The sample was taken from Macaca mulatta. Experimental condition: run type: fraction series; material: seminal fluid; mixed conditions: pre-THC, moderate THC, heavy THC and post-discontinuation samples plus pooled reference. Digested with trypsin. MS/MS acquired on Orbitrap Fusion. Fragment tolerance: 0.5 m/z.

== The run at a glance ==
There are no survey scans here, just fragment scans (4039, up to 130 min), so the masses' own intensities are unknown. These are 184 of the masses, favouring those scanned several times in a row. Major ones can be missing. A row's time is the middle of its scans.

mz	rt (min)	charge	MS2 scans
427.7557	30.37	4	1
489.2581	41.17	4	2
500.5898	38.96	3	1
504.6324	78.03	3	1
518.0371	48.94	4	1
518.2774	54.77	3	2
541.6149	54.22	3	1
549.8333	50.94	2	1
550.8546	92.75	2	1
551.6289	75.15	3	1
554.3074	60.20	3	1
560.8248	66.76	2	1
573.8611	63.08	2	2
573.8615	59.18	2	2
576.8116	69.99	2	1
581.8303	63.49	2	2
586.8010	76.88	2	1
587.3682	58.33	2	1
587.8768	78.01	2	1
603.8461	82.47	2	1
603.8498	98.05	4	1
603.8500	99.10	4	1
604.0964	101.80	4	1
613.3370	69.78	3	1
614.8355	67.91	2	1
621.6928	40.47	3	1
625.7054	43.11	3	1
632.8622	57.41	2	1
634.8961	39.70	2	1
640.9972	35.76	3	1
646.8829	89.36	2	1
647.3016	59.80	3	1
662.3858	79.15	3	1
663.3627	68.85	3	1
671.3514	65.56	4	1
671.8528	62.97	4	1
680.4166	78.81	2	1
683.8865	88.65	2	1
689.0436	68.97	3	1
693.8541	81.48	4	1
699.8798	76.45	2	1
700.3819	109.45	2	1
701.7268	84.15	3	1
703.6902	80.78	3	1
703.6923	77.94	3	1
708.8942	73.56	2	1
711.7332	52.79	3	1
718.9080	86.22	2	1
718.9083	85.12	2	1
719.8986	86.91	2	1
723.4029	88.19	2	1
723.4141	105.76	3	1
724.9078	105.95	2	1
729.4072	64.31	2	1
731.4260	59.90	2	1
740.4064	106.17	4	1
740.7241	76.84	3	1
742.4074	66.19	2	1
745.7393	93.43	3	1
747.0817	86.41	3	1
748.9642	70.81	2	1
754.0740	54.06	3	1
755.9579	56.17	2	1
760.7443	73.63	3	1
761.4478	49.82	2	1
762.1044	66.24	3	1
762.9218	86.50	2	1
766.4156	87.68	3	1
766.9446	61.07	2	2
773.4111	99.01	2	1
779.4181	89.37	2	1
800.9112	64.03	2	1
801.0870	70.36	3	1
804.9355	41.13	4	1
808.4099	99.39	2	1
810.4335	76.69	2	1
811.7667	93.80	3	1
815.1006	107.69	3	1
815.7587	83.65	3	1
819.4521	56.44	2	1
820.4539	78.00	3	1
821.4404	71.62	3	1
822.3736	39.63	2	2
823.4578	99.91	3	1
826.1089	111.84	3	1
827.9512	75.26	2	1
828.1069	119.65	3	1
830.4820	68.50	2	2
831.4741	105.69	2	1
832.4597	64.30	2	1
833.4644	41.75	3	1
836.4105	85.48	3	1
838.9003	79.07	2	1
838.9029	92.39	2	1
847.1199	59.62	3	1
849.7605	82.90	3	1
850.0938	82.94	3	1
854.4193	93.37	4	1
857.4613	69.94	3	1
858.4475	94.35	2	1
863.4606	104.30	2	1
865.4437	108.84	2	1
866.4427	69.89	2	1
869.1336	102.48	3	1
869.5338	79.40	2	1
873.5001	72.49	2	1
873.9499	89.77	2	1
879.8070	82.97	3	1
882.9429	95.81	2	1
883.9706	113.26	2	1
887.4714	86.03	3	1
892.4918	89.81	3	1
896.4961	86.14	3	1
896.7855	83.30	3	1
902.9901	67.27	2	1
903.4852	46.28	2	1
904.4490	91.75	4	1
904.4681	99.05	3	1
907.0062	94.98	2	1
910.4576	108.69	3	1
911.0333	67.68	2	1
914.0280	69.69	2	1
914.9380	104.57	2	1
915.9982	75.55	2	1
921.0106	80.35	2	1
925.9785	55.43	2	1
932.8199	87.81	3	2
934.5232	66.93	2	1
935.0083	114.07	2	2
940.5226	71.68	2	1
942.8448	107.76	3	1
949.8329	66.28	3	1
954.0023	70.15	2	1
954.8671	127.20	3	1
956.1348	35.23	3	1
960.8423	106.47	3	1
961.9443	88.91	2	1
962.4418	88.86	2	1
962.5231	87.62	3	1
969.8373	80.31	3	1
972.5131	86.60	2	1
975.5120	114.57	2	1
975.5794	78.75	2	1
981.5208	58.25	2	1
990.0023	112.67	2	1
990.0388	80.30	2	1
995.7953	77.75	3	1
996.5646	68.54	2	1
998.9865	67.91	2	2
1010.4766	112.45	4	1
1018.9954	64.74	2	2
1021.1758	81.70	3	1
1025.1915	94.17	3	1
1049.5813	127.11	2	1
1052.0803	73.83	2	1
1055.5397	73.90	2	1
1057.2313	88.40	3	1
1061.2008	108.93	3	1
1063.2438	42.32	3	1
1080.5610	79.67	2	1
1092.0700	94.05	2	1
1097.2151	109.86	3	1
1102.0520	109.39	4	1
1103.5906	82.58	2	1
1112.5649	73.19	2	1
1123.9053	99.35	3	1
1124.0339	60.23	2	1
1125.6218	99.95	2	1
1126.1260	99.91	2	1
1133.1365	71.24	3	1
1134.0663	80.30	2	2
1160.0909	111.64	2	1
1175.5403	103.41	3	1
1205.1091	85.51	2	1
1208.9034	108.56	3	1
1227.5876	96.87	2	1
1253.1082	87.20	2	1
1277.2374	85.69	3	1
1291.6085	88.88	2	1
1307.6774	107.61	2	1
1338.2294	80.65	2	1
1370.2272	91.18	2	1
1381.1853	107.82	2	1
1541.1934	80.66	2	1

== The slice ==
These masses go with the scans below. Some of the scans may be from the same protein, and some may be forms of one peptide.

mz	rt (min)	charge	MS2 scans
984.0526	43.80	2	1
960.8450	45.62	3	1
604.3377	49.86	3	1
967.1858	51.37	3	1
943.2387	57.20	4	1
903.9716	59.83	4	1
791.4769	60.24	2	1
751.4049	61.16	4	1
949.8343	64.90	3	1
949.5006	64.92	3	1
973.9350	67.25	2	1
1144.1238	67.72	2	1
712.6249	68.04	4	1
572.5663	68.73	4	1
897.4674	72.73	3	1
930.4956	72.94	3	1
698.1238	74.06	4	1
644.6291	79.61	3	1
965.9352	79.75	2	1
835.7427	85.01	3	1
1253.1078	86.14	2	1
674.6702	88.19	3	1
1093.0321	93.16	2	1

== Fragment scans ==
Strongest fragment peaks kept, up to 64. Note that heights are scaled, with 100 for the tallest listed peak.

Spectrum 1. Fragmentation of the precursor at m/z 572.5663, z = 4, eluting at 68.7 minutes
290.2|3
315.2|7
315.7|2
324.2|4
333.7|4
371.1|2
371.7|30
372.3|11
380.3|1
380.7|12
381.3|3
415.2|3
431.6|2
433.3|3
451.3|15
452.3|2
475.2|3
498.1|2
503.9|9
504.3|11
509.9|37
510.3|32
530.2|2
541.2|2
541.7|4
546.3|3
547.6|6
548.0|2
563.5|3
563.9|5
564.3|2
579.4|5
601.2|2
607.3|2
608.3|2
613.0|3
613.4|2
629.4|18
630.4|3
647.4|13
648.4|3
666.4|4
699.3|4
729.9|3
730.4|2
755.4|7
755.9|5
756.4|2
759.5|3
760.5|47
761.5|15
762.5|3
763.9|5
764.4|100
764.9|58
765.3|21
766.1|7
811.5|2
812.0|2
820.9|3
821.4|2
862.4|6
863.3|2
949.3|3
What it could be:
1. [TMTpro]-QITIPSQEQEYSQK[TMTpro] - 0.99
Assigned peaks:
380.7,b4(2+)
451.3,y1
452.3,y1+i
546.3,b2
579.4,y2
629.4,b3-H2O
647.4,b3
666.4,y3
729.9,b10(2+)
760.5,b4
761.5,b4+i
764.4,y10(2+)
820.9,y11(2+)

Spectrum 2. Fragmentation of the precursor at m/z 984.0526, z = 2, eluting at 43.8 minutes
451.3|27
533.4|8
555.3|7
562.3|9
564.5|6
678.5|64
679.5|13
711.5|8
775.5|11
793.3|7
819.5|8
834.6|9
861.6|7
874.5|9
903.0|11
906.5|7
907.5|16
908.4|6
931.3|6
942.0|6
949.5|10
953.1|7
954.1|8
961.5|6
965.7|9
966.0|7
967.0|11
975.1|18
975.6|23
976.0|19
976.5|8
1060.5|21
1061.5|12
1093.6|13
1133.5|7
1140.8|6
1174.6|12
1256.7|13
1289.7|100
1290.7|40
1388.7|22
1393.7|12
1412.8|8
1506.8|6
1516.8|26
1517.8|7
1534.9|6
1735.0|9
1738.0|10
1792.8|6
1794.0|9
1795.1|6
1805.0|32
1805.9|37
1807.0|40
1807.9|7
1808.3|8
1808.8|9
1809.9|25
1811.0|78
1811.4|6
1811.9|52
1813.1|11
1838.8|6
What it could be:
1. [TMTpro]-RLHYGENDVQK[TMTpro] - 0.99
Assigned peaks:
451.3,y1
562.3,y2-NH3
678.5,y3
679.5,y3+i
711.5,b3
775.5,y4-H2O
874.5,b4
907.5,y5
908.4,y5+i
975.1,p-H2O(2+)
976.0,p-NH3(2+)
1060.5,b6
1061.5,b6+i
1093.6,y7
1174.6,b7
1256.7,y8
1289.7,b8
1290.7,b8+i
1388.7,b9
1393.7,y9
1506.8,y10
1516.8,b10
1517.8,b10+i

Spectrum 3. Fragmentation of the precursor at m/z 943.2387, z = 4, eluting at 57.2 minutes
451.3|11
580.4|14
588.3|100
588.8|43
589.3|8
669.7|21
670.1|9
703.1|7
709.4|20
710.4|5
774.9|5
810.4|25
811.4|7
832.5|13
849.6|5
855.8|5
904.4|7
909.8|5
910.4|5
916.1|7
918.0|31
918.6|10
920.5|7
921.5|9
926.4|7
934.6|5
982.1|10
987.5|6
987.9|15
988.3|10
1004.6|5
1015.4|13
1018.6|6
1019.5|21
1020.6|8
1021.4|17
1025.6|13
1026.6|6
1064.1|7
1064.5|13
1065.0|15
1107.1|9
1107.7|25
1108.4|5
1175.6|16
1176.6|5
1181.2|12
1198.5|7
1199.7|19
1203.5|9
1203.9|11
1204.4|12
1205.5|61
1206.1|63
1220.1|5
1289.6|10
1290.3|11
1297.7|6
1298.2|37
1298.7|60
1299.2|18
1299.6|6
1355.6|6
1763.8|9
What it could be:
1. [TMTpro]-RLHYGEN[Deamidated]GVQK[TMTpro]DVSQSSSYSQTEEK[TMTpro] - 0.95
Assigned peaks:
451.3,y1
580.4,y2
588.3,b7(2+)
669.7,b12(3+)
709.4,y3
710.4,y3+i
810.4,y4
811.4,y4+i
904.4,y19(3+)
920.5,y5-H2O
921.5,y5-NH3
987.9,b21(3+)
1021.4,b22(3+)
1025.6,y6
1026.6,y6+i
1064.5,b23(3+)
1175.6,b7
1176.6,b7+i
1220.1,y16(2+)
1298.2,y18(2+)
1355.6,y19(2+)
1763.8,y13

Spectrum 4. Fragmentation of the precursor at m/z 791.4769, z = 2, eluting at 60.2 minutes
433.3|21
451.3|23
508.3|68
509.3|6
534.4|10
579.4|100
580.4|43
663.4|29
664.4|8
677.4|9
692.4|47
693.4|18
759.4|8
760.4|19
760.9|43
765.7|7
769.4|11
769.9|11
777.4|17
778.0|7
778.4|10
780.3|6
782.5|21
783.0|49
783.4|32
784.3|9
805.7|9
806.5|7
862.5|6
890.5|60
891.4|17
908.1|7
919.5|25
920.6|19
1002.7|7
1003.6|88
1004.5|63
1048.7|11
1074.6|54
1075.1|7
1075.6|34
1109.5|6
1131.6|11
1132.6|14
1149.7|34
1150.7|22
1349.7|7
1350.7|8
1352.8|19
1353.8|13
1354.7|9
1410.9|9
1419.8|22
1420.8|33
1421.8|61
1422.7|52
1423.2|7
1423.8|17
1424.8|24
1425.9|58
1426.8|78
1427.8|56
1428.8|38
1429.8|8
What it could be:
1. [TMTpro]-QTENLIAGK[TMTpro] - 0.99
Assigned peaks:
433.3,b1
451.3,y1
508.3,y2
509.3,y2+i
534.4,b2
579.4,y3
580.4,y3+i
663.4,b3
664.4,b3+i
692.4,y4
693.4,y4+i
759.4,b4-H2O
760.4,b4-NH3
777.4,b4
782.5,p-H2O(2+)
783.4,p-NH3(2+)
805.7,y5
862.5,a5
890.5,b5
891.4,b5+i
919.5,y6
1003.6,b6
1004.5,b6+i
1048.7,y7
1074.6,b7
1131.6,b8
1132.6,y8-NH3
1149.7,y8
1150.7,y8+i

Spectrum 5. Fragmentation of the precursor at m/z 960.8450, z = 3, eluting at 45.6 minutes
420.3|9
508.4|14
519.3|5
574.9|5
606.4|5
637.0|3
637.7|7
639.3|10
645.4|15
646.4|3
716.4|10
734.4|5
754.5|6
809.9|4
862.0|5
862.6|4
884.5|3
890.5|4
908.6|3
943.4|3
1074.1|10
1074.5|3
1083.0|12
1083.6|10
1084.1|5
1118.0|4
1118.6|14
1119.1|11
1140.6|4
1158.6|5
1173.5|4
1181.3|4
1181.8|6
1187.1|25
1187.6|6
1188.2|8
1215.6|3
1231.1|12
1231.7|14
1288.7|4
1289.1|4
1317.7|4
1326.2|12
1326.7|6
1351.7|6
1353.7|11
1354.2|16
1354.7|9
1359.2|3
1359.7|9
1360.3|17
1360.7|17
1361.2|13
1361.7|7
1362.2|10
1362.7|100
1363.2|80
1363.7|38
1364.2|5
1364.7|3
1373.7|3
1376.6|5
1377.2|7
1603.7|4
What it could be:
1. [TMTpro]-DVSQSSSYSQTEEK[TMTpro]AHGK[TMTpro] - 0.99
Assigned peaks:
420.3,b1
508.4,y2
519.3,b2
606.4,b3
639.3,y6(2+)
645.4,y3
646.4,y3+i
716.4,y4
734.4,b4
754.5,y8(2+)
862.0,y10(2+)
890.5,b6-H2O
908.6,b6
943.4,y11(2+)
1074.1,y14(2+) or b14-H2O(2+)
1083.0,b14(2+)
1118.6,b15(2+)
1140.6,b8-H2O
1158.6,b8
1181.8,y16(2+)
1187.1,b16(2+)
1215.6,b17(2+)
1231.1,y17(2+)
1373.7,b10
1603.7,b12

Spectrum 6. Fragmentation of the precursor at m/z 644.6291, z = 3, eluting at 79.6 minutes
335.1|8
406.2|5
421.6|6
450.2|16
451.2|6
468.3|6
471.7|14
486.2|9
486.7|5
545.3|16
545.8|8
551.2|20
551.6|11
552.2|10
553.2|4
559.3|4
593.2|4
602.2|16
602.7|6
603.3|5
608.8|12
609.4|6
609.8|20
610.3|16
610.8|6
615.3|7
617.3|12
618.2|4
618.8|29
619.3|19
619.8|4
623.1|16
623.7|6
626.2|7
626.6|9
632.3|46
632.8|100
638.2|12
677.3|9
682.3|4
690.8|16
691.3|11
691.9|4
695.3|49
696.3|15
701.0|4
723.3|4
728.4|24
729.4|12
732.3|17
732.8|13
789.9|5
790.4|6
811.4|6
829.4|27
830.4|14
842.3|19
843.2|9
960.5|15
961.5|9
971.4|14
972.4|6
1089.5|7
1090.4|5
What it could be:
1. [TMTpro]-YFLTMEM[Oxidation]GSTDC[Carbamidomethyl]R via the M+1 peak - 0.99
Assigned peaks:
335.1,y2
421.6,y7(2+)
450.2,y3
451.2,y3+i
468.3,b1
486.2,y8(2+)
545.3,b6(2+)
551.2,y4
551.6,y9(2+)
593.2,y10-H2O(2+)
602.2,y10(2+)
609.8,b7-H2O(2+)
615.3,b2
618.8,b7(2+)
638.2,y5
677.3,y6-H2O
690.8,b9(2+)
695.3,y6
696.3,y6+i
728.4,b3
729.4,b3+i
732.3,y12(2+) or b10-H2O(2+)
789.9,b11-H2O(2+)
811.4,b4-H2O
829.4,b4
830.4,b4+i
842.3,y7
843.2,y7+i
960.5,b5
961.5,b5+i
971.4,y8
972.4,y8+i
1089.5,b6
1090.4,b6+i

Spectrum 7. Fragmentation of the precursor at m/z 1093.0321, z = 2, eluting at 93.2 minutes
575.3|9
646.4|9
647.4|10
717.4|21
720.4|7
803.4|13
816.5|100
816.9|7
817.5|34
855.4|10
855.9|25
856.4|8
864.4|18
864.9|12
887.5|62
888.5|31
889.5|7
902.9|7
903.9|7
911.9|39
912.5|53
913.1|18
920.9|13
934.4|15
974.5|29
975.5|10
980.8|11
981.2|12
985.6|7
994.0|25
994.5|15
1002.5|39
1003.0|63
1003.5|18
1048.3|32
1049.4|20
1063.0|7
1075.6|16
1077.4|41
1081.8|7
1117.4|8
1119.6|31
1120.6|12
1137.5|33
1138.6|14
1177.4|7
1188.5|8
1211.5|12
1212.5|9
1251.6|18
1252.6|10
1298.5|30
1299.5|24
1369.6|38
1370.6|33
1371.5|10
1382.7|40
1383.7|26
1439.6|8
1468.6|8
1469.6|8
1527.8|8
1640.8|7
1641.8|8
What it could be:
1. [TMTpro]-AAQAAVASYNMGSNSLYY - 0.99
Assigned peaks:
575.3,b3
646.4,b4
717.4,b5
803.4,y7
816.5,b6
887.5,b7
888.5,b7+i
934.4,y8
974.5,b8
975.5,b8+i
1048.3,y9
1049.4,y9+i
1119.6,b9-H2O
1137.5,b9
1138.6,b9+i
1211.5,y10
1212.5,y10+i
1251.6,b10
1252.6,b10+i
1298.5,y11
1299.5,y11+i
1369.6,y12
1370.6,y12+i
1382.7,b11
1383.7,b11+i
1439.6,b12
1468.6,y13
1469.6,y13+i
1640.8,b14
1641.8,b14+i

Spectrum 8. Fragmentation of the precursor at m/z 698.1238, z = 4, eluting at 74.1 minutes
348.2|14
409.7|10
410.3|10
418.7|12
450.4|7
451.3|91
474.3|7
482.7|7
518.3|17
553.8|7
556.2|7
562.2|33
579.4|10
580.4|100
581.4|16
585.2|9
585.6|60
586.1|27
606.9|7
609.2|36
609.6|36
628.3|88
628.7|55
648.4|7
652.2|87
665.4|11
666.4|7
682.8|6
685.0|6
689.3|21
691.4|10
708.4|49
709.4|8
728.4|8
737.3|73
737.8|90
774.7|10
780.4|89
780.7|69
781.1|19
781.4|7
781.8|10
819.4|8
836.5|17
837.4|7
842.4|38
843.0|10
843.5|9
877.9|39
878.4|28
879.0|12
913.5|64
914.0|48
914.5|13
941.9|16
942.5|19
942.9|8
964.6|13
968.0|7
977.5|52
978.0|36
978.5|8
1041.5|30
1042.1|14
What it could be:
1. [TMTpro]-VAGDHVDLTTC[Carbamidomethyl]PLAAGAQQEK[TMTpro] - 0.99
Assigned peaks:
451.3,y1
482.7,y6(2+)
518.3,y7(2+)
553.8,y8(2+)
580.4,y2
581.4,y2+i
606.9,b9(2+)
648.4,b10-H2O(2+)
691.4,y3-NH3
708.4,y3
709.4,y3+i
728.4,b11-H2O(2+)
737.8,b11(2+)
819.4,y4-NH3
836.5,y4
837.4,y4+i
842.4,b13(2+)
877.9,b14(2+)
913.5,b15(2+)
942.5,b16(2+)
964.6,y6
977.5,b17(2+)
1041.5,b18(2+)

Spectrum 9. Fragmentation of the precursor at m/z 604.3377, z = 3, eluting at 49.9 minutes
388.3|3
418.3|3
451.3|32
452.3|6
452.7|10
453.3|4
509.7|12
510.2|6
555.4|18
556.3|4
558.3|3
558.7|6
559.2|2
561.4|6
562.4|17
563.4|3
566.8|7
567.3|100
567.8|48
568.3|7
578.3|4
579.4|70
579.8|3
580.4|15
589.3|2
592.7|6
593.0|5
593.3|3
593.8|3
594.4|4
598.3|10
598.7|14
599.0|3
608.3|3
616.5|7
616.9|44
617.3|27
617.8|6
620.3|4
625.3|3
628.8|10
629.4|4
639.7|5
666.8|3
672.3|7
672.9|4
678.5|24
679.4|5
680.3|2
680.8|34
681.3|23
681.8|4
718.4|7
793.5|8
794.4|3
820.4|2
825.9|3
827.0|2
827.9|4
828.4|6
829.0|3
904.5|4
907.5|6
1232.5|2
Relative to scan 2, the neutral mass is about 156.10 Da lighter. Recurring here: scan 2's y1, y3 and y5. Moved by the same mass: scan 2's b3 to 555.4 (b2 here), b4 to 718.4 (b3 here), b6 to 904.5 (b5 here), b9 to 1232.5 (b8 here).
What it could be:
1. [TMTpro]-LHYGENDVQK[TMTpro] - 0.99
Assigned peaks:
418.3,b1
451.3,y1
452.3,y1+i
452.7,b5(2+)
509.7,b6(2+) or y6-H2O(2+)
555.4,b2
556.3,b2+i
561.4,y2-H2O
562.4,y2-NH3
563.4,y2-NH3+i
567.3,b7(2+)
579.4,y2
598.7,p-H2O(3+)
616.9,b8(2+)
628.8,y8(2+)
678.5,y3
679.4,y3+i
680.8,b9(2+)
718.4,b3
793.5,y4
794.4,y4+i
904.5,b5
907.5,y5
1232.5,b8

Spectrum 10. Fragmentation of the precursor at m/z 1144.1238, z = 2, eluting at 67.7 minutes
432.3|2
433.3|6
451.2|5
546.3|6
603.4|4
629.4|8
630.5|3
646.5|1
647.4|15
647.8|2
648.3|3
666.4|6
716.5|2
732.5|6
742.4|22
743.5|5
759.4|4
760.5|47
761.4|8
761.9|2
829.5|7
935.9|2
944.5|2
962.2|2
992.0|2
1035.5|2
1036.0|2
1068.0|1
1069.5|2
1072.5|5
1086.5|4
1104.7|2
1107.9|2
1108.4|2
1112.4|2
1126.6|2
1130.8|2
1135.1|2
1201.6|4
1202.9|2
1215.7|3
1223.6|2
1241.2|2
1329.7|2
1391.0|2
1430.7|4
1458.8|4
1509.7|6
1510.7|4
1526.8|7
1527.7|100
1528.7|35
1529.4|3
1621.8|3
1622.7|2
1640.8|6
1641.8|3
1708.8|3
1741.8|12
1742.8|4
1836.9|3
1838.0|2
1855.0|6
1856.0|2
The same neutral mass as scan 1, in a different charge state. The peaks in common include scan 1's b2, b3, b4, y1 and y3.
What it could be:
1. [TMTpro]-QITIPSQEQEYSQK[TMTpro] - 0.99
Assigned peaks:
451.2,y1
546.3,b2
629.4,b3-H2O
647.4,b3
666.4,y3
732.5,a4
742.4,b4-H2O
760.5,b4
761.4,b4+i
829.5,y4
944.5,b6
1072.5,b7
1086.5,y6
1201.6,b8
1215.7,y7
1329.7,b9
1458.8,b10
1509.7,y10-H2O
1527.7,y10
1528.7,y10+i
1621.8,b11
1640.8,y11
1641.8,y11+i
1708.8,b12
1741.8,y12
1742.8,y12+i
1855.0,y13
1856.0,y13+i

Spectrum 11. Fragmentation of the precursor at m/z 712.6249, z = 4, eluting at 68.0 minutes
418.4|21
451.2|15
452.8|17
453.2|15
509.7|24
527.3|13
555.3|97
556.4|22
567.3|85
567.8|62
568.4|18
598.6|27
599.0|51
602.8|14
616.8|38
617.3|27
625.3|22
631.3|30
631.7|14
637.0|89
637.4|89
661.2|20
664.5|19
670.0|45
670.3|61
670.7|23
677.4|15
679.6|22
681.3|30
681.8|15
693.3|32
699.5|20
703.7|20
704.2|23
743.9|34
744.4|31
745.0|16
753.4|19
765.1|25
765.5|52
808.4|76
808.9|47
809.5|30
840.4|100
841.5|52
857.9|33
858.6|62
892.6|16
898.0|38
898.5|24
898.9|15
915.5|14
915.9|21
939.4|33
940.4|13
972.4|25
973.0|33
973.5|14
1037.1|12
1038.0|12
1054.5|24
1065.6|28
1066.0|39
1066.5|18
Relative to scan 9, the neutral mass is about 1036.48 Da heavier. Recurring here: scan 9's b1, b2, b5(2+), b7(2+), b8(2+) and b9(2+).
What it could be:
1. [TMTpro]-LHYGENDVQ[Deamidated]K[TMTpro]DVSQSSIYR - 0.95
Assigned peaks:
418.4,b1
451.2,y3
452.8,b5(2+)
509.7,b6(2+)
527.3,a2
555.3,b2
556.4,b2+i
567.3,b7(2+)
616.8,b8(2+)
625.3,y5
670.3,b12(3+)
681.3,b9(2+)
743.9,y10(2+)
753.4,y6
808.4,y11(2+)
840.4,y7
841.5,y7+i
857.9,y12(2+)
915.9,y13(2+)
939.4,y8
940.4,y8+i
973.0,y14(2+)
1037.1,y15(2+)
1054.5,y9
1065.6,y16(2+)

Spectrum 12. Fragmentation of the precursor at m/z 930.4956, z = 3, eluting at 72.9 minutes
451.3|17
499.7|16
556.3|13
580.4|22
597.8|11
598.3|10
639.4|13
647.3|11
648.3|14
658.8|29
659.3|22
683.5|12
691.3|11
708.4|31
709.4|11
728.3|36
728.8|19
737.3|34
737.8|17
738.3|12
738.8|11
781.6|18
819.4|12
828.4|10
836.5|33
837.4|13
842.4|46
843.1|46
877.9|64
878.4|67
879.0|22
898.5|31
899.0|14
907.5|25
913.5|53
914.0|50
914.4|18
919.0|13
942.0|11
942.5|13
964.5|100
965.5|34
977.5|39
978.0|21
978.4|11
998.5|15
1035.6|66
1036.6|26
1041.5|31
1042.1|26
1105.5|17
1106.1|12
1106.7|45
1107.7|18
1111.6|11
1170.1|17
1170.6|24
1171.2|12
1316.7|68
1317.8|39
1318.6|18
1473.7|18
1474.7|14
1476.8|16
The same neutral mass as scan 8, in a different charge state. Recurring here: scan 8's b16(2+), b17(2+), b18(2+), y1, y2, y3, y4 and y6.
What it could be:
1. [TMTpro]-VAGDHVDLTTC[Carbamidomethyl]PLAAGAQQEK[TMTpro] - 0.99
Assigned peaks:
451.3,y1
499.7,b7(2+)
556.3,b8(2+)
580.4,y2
647.3,b4
648.3,b10-H2O(2+)
658.8,y10(2+)
708.4,y3
709.4,y3+i
737.3,b11(2+)
836.5,y4
837.4,y4+i
842.4,b13(2+)
878.4,b14(2+)
907.5,y5
913.5,b15(2+)
942.5,b16(2+)
964.5,y6
965.5,y6+i
977.5,b17(2+)
998.5,b7
1035.6,y7
1036.6,y7+i
1041.5,b18(2+)
1105.5,b19(2+)
1106.7,y8
1107.7,y8+i
1111.6,b8
1170.1,b20(2+)
1316.7,y10
1317.8,y10+i
1473.7,b11
1474.7,b11+i
1476.8,y11

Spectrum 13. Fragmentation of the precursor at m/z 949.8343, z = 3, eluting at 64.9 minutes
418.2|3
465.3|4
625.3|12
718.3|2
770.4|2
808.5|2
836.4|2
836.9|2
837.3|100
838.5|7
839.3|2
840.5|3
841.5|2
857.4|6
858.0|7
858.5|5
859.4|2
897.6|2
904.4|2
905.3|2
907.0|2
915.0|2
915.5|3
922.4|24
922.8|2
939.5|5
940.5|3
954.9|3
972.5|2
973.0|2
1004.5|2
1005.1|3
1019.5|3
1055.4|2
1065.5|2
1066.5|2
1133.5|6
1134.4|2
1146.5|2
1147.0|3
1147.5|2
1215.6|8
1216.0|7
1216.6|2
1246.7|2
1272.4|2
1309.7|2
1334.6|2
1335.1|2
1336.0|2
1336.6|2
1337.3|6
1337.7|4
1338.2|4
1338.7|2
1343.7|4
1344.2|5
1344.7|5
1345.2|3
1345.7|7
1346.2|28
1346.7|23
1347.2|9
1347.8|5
The same neutral mass as scan 11, in a different charge state, but 3 min earlier. A modification may sit on another residue here, which would move the fragments between the two sites. Recurring here: that scan's b1, y5, y7, y8, y12(2+) and y16(2+).
What it could be:
1. [TMTpro]-LHYGEN[Deamidated]DVQK[TMTpro]DVSQSSIYR - 0.60
2. [TMTpro]-LHYGENDVQ[Deamidated]K[TMTpro]DVSQSSIYR - 0.30
3. [TMTpro]-LHYGENDVQK[TMTpro]DVSQ[Deamidated]SSIYR - 0.05
Assigned peaks (best match):
418.2,b1
625.3,y5
718.3,b3
837.3,b17(3+)
840.5,y7
841.5,y7+i
857.4,y12(2+)
897.6,b10(2+)
922.4,y8-NH3
939.5,y8
940.5,y8+i
954.9,b11(2+)
1004.5,b12(2+)
1019.5,b6
1065.5,y16(2+)
1337.3,b18(2+)
1343.7,b9-H2O

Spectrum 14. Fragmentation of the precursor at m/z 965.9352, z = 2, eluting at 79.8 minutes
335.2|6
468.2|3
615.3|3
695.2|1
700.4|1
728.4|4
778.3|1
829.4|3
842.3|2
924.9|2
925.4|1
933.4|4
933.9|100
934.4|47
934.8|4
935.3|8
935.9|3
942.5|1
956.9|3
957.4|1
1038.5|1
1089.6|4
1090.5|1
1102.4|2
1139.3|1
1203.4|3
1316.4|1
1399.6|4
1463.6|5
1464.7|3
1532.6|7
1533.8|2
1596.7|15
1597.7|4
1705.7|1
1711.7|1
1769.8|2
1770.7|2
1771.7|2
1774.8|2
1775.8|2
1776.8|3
What it could be:
1. [TMTpro]-YFLTMEM[Oxidation]GSTDC[Carbamidomethyl]R - 0.99
Assigned peaks:
335.2,y2
468.2,b1
615.3,b2
700.4,a3
728.4,b3
829.4,b4
942.5,b5-H2O
956.9,p-H2O(2+)
1089.6,b6
1090.5,b6+i
1203.4,y10
1596.7,b11
1597.7,b11+i

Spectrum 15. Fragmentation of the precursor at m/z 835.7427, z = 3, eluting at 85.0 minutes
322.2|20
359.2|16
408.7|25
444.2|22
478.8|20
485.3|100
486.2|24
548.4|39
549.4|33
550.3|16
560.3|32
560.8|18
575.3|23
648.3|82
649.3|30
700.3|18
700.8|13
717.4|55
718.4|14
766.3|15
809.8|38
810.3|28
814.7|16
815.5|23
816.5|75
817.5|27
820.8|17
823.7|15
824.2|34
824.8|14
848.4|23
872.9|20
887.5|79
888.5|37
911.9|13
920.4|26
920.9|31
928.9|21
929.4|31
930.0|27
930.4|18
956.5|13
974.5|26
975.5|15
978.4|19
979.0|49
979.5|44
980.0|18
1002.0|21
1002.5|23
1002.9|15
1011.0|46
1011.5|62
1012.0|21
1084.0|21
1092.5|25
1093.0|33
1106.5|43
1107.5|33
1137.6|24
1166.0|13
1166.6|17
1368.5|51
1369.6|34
Against scan 7, this peptide measures about 320.16 Da heavier. Shared peaks include scan 7's b3, b5, b6, b7, b8 and b9. Moved by the same mass: scan 7's y9 to 1368.5 (y11 here).
What it could be:
1. [TMTpro]-AAQAAVASYN[Deamidated]M[Oxidation]GSNSLYYFR - 0.75
2. [TMTpro]-AAQAAVASYNM[Oxidation]GSN[Deamidated]SLYYFR - 0.20
Assigned peaks (best match):
322.2,y2
485.3,y3
486.2,y3+i
575.3,b3
648.3,y4
649.3,y4+i
700.8,b11(2+)
717.4,b5
718.4,b5+i
766.3,y12(2+)
809.8,y13(2+)
816.5,b6
817.5,b6+i
848.4,y6
872.9,b15(2+)
887.5,b7
888.5,b7+i
929.4,b16(2+)
956.5,b8-H2O
974.5,b8
975.5,b8+i
1002.0,b17-H2O(2+)
1011.5,b17(2+)
1093.0,b18(2+)
1106.5,y9
1107.5,y9+i
1137.6,b9
1166.0,b19(2+)
1368.5,y11
1369.6,y11+i

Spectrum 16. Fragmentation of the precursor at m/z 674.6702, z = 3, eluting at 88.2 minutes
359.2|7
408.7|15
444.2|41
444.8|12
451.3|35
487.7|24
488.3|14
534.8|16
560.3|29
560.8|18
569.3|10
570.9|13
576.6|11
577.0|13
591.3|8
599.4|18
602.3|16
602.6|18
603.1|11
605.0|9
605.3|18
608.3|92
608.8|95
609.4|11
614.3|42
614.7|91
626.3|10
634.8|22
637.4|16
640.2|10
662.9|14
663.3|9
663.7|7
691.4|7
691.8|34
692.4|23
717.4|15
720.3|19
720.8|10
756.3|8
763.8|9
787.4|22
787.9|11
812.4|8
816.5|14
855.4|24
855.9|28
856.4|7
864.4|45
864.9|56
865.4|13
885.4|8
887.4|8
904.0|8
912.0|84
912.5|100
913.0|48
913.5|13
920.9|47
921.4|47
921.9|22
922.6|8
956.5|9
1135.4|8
Compared with scan 7, this peptide measures about 163.06 Da lighter. Shared peaks include scan 7's b5, b6 and b7. Moved by the same mass: scan 7's y7 to 640.2 (y6 here), y9 to 885.4 (y8 here), y11 to 1135.4 (y10 here).
What it could be:
1. [TMTpro]-AAQAAVASYNMGSNSLY - 0.90
Assigned peaks:
359.2,b5(2+)
487.7,b8(2+)
569.3,b9(2+)
626.3,b10(2+)
640.2,y6
691.8,b11(2+)
717.4,b5
720.3,b12(2+)
763.8,b13(2+)
816.5,b6
864.9,b15(2+)
885.4,y8
887.4,b7
912.0,b16-H2O(2+)
920.9,b16(2+)
1135.4,y10

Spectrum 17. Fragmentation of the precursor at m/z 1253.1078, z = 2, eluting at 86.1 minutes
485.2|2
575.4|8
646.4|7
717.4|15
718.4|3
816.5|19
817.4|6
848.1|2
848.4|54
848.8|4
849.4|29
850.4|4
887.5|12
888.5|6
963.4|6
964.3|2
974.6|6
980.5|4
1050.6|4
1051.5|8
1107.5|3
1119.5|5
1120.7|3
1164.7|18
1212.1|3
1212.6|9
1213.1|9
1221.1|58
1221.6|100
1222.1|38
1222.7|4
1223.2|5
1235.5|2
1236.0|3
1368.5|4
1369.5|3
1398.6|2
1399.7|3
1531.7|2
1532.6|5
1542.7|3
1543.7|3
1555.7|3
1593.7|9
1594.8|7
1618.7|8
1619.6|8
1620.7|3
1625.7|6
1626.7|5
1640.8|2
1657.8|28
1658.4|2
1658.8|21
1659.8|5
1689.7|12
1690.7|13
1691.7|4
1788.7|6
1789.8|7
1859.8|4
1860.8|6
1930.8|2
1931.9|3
Relative to scan 7, the neutral mass is about 320.15 Da heavier. The peaks in common include scan 7's b3, b4, b5, b6, b7 and b8. Shifted by that mass: scan 7's y9 to 1368.5 (y11 here), y10 to 1531.7 (y12 here), y11 to 1618.7 (y13 here), y12 to 1689.7 (y14 here), y13 to 1788.7 (y15 here).
What it could be:
1. [TMTpro]-AAQAAVASYNM[Oxidation]GSN[Deamidated]SLYYFR - 0.99
Assigned peaks:
485.2,y3
575.4,b3
646.4,b4
717.4,b5
718.4,b5+i
816.5,b6
817.4,b6+i
848.4,y6
887.5,b7
888.5,b7+i
963.4,y7
964.3,y7+i
974.6,b8
1050.6,y8
1107.5,y9
1119.5,b9-H2O
1368.5,y11
1369.5,y11+i
1398.6,b11
1531.7,y12
1542.7,b13
1543.7,b13+i
1618.7,y13
1619.6,y13+i
1640.8,b14-NH3
1657.8,b14
1689.7,y14
1690.7,y14+i
1788.7,y15
1789.8,y15+i
1859.8,y16
1930.8,y17
1931.9,y17+i

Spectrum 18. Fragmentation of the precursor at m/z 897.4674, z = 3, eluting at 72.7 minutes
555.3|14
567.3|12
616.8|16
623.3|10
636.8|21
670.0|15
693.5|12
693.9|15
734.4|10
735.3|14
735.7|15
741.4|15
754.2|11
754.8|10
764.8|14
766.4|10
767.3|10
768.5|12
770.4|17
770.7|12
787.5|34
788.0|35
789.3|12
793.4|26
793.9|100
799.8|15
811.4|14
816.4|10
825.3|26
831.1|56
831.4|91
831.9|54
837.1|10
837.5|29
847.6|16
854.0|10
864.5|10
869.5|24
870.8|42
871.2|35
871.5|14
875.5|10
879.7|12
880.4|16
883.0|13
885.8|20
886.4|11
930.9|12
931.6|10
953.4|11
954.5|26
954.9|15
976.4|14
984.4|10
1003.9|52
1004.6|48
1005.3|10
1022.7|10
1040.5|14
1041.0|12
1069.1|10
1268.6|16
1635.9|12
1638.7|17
Against scan 9, this peptide measures about 879.39 Da heavier. The peaks in common include that scan's b2, b7(2+) and b8(2+).
What it could be:
1. [TMTpro]-LHYGENDVQK[TMTpro]DVSQSSIY - 0.65
Assigned peaks:
555.3,b2
567.3,b7(2+)
616.8,b8(2+)
670.0,b12(3+)
766.4,y7-NH3
837.1,y12(2+)
880.4,y8-H2O
886.4,b5-H2O
954.5,b11(2+)
1003.9,b12(2+)

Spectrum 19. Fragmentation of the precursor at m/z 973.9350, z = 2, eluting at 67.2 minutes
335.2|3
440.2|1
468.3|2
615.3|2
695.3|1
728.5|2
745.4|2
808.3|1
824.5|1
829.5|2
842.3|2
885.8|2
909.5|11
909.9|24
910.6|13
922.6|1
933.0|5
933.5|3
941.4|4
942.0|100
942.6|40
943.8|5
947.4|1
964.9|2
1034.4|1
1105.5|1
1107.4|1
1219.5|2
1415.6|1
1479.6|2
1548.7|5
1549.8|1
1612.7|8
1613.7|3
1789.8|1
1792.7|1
Compared with scan 14, the neutral mass is about 16.00 Da heavier. Shared peaks include that scan's b1, b2, b3, b4 and y2. Shifted by that mass: scan 14's b11 to 1612.7.
What it could be:
1. [TMTpro]-YFLTM[Oxidation]EM[Oxidation]GSTDC[Carbamidomethyl]R - 0.90
Assigned peaks:
335.2,y2
468.3,b1
615.3,b2
728.5,b3
829.5,b4
964.9,p-H2O(2+)
1612.7,b11
1613.7,b11+i

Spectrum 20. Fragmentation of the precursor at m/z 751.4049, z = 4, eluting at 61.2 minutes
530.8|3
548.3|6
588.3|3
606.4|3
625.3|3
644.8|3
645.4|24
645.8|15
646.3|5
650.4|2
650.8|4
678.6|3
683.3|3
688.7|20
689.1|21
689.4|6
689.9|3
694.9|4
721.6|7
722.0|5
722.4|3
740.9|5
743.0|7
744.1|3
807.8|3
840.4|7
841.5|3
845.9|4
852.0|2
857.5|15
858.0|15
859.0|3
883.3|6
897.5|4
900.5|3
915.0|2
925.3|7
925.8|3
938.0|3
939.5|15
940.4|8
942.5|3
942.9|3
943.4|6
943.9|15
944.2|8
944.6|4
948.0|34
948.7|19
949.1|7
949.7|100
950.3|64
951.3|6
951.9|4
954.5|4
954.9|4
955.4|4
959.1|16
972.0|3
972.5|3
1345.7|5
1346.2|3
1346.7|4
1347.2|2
Relative to scan 11, this peptide measures about 155.12 Da heavier. Recurring here: that scan's y5, y7 and y8.
What it could be:
1. [TMTpro]-RLHYGENDVQK[TMTpro]DVSQSSIYR - 0.98
Assigned peaks:
625.3,y5
645.4,b8(2+)
689.1,b12(3+)
840.4,y7
841.5,y7+i
857.5,y12(2+) or b4-NH3
915.0,y13(2+)
939.5,y8
940.4,y8+i
943.9,b19(3+)
972.0,y14(2+)

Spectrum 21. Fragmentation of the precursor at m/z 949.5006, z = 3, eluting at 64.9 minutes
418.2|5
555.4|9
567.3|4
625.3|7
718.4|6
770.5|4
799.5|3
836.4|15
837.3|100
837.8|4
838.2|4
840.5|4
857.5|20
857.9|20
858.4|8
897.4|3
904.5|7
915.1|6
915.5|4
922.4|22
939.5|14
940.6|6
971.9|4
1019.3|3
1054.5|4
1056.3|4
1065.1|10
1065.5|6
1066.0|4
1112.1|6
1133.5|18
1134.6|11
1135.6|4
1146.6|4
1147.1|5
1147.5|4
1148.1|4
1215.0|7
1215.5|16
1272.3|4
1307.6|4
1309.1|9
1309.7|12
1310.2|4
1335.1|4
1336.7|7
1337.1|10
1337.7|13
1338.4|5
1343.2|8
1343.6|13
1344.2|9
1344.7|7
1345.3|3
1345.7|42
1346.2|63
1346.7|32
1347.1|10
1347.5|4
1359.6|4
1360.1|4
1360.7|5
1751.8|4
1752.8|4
Relative to scan 11, the neutral mass is about 0.99 Da lighter. Shared peaks include that scan's b2, b7(2+), y5, y7, y8, y9, y12(2+) and y16(2+).
What it could be:
1. [TMTpro]-LHYGENDVQK[TMTpro]DVSQSSIYR - 0.99
Assigned peaks:
418.2,b1
555.4,b2
567.3,b7(2+)
625.3,y5
718.4,b3
837.3,b17(3+)
840.5,y7
857.9,y12(2+)
904.5,b5
915.1,y13(2+)
922.4,y8-NH3
939.5,y8
940.6,y8+i
971.9,y14(2+)
1054.5,y9
1065.1,y16(2+)
1133.5,b7
1134.6,b7+i
1215.0,y18(2+)
1337.1,b18(2+)
1343.6,b9-NH3
1360.7,b9

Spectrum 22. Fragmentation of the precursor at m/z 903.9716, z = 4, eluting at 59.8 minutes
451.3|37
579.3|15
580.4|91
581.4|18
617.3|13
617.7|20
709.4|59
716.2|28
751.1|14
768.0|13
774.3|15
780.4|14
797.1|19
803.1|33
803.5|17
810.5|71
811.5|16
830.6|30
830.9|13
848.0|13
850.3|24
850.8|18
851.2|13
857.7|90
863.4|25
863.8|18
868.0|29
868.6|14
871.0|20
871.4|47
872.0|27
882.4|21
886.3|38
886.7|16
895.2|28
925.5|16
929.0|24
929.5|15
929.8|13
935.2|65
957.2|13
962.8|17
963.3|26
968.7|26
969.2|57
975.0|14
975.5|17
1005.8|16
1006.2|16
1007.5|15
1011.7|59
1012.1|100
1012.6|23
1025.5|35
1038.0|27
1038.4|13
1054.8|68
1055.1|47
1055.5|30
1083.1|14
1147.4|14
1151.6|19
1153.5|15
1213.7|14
Against scan 3, this peptide measures about 157.07 Da lighter. The peaks in common include scan 3's y1, y2, y3, y4 and y6. Moved by the same mass, divided by the ion's charge: scan 3's b21(3+) to 935.2 (b20(3+) here), b22(3+) to 969.2 (b21(3+) here), b23(3+) to 1012.1 (b22(3+) here).
What it could be:
1. [TMTpro]-LHYGENGVQK[TMTpro]DVSQSSSYSQTEEK[TMTpro] - 0.90
Assigned peaks:
451.3,y1
580.4,y2
581.4,y2+i
709.4,y3
810.5,y4
811.5,y4+i
868.0,b10(2+)
882.4,y13(2+)
925.5,b11(2+)
935.2,b20(3+)
969.2,b21(3+)
975.5,b12(2+)
1007.5,y6-H2O
1012.1,b22(3+)
1025.5,y6
1054.8,b23(3+)

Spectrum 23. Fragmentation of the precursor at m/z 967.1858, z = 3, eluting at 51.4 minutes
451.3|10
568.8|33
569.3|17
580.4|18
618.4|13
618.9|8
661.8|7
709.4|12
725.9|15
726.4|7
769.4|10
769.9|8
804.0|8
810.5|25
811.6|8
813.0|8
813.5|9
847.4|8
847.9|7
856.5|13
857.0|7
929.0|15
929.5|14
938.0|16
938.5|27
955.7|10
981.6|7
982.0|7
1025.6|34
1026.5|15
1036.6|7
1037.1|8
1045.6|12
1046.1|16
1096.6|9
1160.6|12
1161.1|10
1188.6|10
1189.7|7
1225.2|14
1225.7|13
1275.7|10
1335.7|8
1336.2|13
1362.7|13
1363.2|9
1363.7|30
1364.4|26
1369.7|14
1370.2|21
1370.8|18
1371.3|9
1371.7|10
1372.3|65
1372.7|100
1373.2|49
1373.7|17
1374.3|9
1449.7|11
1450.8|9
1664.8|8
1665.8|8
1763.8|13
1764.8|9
Compared with scan 22, the neutral mass is about 713.32 Da lighter. Recurring here: that scan's y1, y2, y3, y4 and y6. Shifted by that mass, divided by the ion's charge: that scan's b11(2+) to 568.8 (b5(2+) here), b12(2+) to 618.4 (b6(2+) here).
What it could be:
1. [TMTpro]-GVQK[TMTpro]DVSQSSSYSQTEEK[TMTpro] - 0.99
Assigned peaks:
451.3,y1
568.8,b5(2+)
580.4,y2
618.4,b6(2+)
661.8,b7(2+)
709.4,y3
726.4,b8(2+)
769.4,b9(2+)
804.0,b10-H2O(2+)
810.5,y4
811.6,y4+i
813.0,b10(2+)
856.5,b11(2+)
929.0,b12-H2O(2+)
938.0,b12(2+)
938.5,y5
982.0,b13(2+)
1025.6,y6
1026.5,y6+i
1036.6,b14-H2O(2+)
1045.6,b14(2+)
1096.6,b15(2+)
1160.6,b16(2+)
1188.6,y7
1189.7,y7+i
1225.2,b17(2+)
1275.7,y8
1362.7,y9
1449.7,y10
1664.8,y12
1665.8,y12+i
1763.8,y13
1764.8,y13+i

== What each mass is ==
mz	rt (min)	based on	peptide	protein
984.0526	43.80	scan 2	[TMTpro]-RLHYGENDVQK[TMTpro]	Semenogelin II (A0A5F8AN13)
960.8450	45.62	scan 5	[TMTpro]-DVSQSSSYSQTEEK[TMTpro]AHGK[TMTpro]	Semenogelin II (A0A5F8AN13)
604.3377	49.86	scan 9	[TMTpro]-LHYGENDVQK[TMTpro]	Semenogelin II (A0A5F8AN13)
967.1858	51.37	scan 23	[TMTpro]-GVQK[TMTpro]DVSQSSSYSQTEEK[TMTpro]	Semenogelin II (A0A5F8AN13)
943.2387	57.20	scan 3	[TMTpro]-RLHYGEN[Deamidated]GVQK[TMTpro]DVSQSSSYSQTEEK[TMTpro]	Semenogelin II (A0A5F8AN13)
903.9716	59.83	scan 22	[TMTpro]-LHYGENGVQK[TMTpro]DVSQSSSYSQTEEK[TMTpro]	Semenogelin II (A0A5F8AN13)
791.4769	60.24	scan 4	[TMTpro]-QTENLIAGK[TMTpro]	Semenogelin II (A0A5F8AN13)
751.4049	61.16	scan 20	[TMTpro]-RLHYGENDVQK[TMTpro]DVSQSSIYR	Semenogelin II (A0A5F8AN13)
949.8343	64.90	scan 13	[TMTpro]-LHYGEN[Deamidated]DVQK[TMTpro]DVSQSSIYR (site uncertain)	Semenogelin II (A0A5F8AN13)
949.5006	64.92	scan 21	[TMTpro]-LHYGENDVQK[TMTpro]DVSQSSIYR	Semenogelin II (A0A5F8AN13)
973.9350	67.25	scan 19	[TMTpro]-YFLTM[Oxidation]EM[Oxidation]GSTDC[Carbamidomethyl]R	CST6
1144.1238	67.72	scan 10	[TMTpro]-QITIPSQEQEYSQK[TMTpro]	Semenogelin II (A0A5F8AN13)
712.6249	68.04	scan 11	[TMTpro]-LHYGENDVQ[Deamidated]K[TMTpro]DVSQSSIYR	Semenogelin II (A0A5F8AN13)
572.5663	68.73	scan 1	[TMTpro]-QITIPSQEQEYSQK[TMTpro]	Semenogelin II (A0A5F8AN13)
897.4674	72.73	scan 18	[TMTpro]-LHYGENDVQK[TMTpro]DVSQSSIY (uncertain)	Semenogelin II (A0A5F8AN13), if the peptide is right
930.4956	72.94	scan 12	[TMTpro]-VAGDHVDLTTC[Carbamidomethyl]PLAAGAQQEK[TMTpro]	CST6
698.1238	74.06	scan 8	[TMTpro]-VAGDHVDLTTC[Carbamidomethyl]PLAAGAQQEK[TMTpro]	CST6
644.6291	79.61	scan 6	[TMTpro]-YFLTMEM[Oxidation]GSTDC[Carbamidomethyl]R via the M+1 peak	CST6
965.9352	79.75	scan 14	[TMTpro]-YFLTMEM[Oxidation]GSTDC[Carbamidomethyl]R	CST6
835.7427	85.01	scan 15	[TMTpro]-AAQAAVASYN[Deamidated]M[Oxidation]GSNSLYYFR (site uncertain)	CST6
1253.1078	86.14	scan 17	[TMTpro]-AAQAAVASYNM[Oxidation]GSN[Deamidated]SLYYFR	CST6
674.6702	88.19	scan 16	[TMTpro]-AAQAAVASYNMGSNSLY	CST6
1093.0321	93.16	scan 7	[TMTpro]-AAQAAVASYNMGSNSLYY	CST6

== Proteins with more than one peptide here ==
- Scans 1, 2, 3, 4, 5, 9, 10, 11, 13, 20, 21, 22 and 23: 10 peptides of Semenogelin II (A0A5F8AN13). These scans cover residues 443-456, 471-490, 531-559 and 671-679 of its 756 residues. Scan 18 may belong here too.
- Scans 6, 7, 8, 12, 14, 15, 16, 17 and 19: 5 peptides of Cystatin E/M (CST6, A0A5F8AIP9). These scans cover residues 59-78, 95-107 and 111-131 of its 157 residues.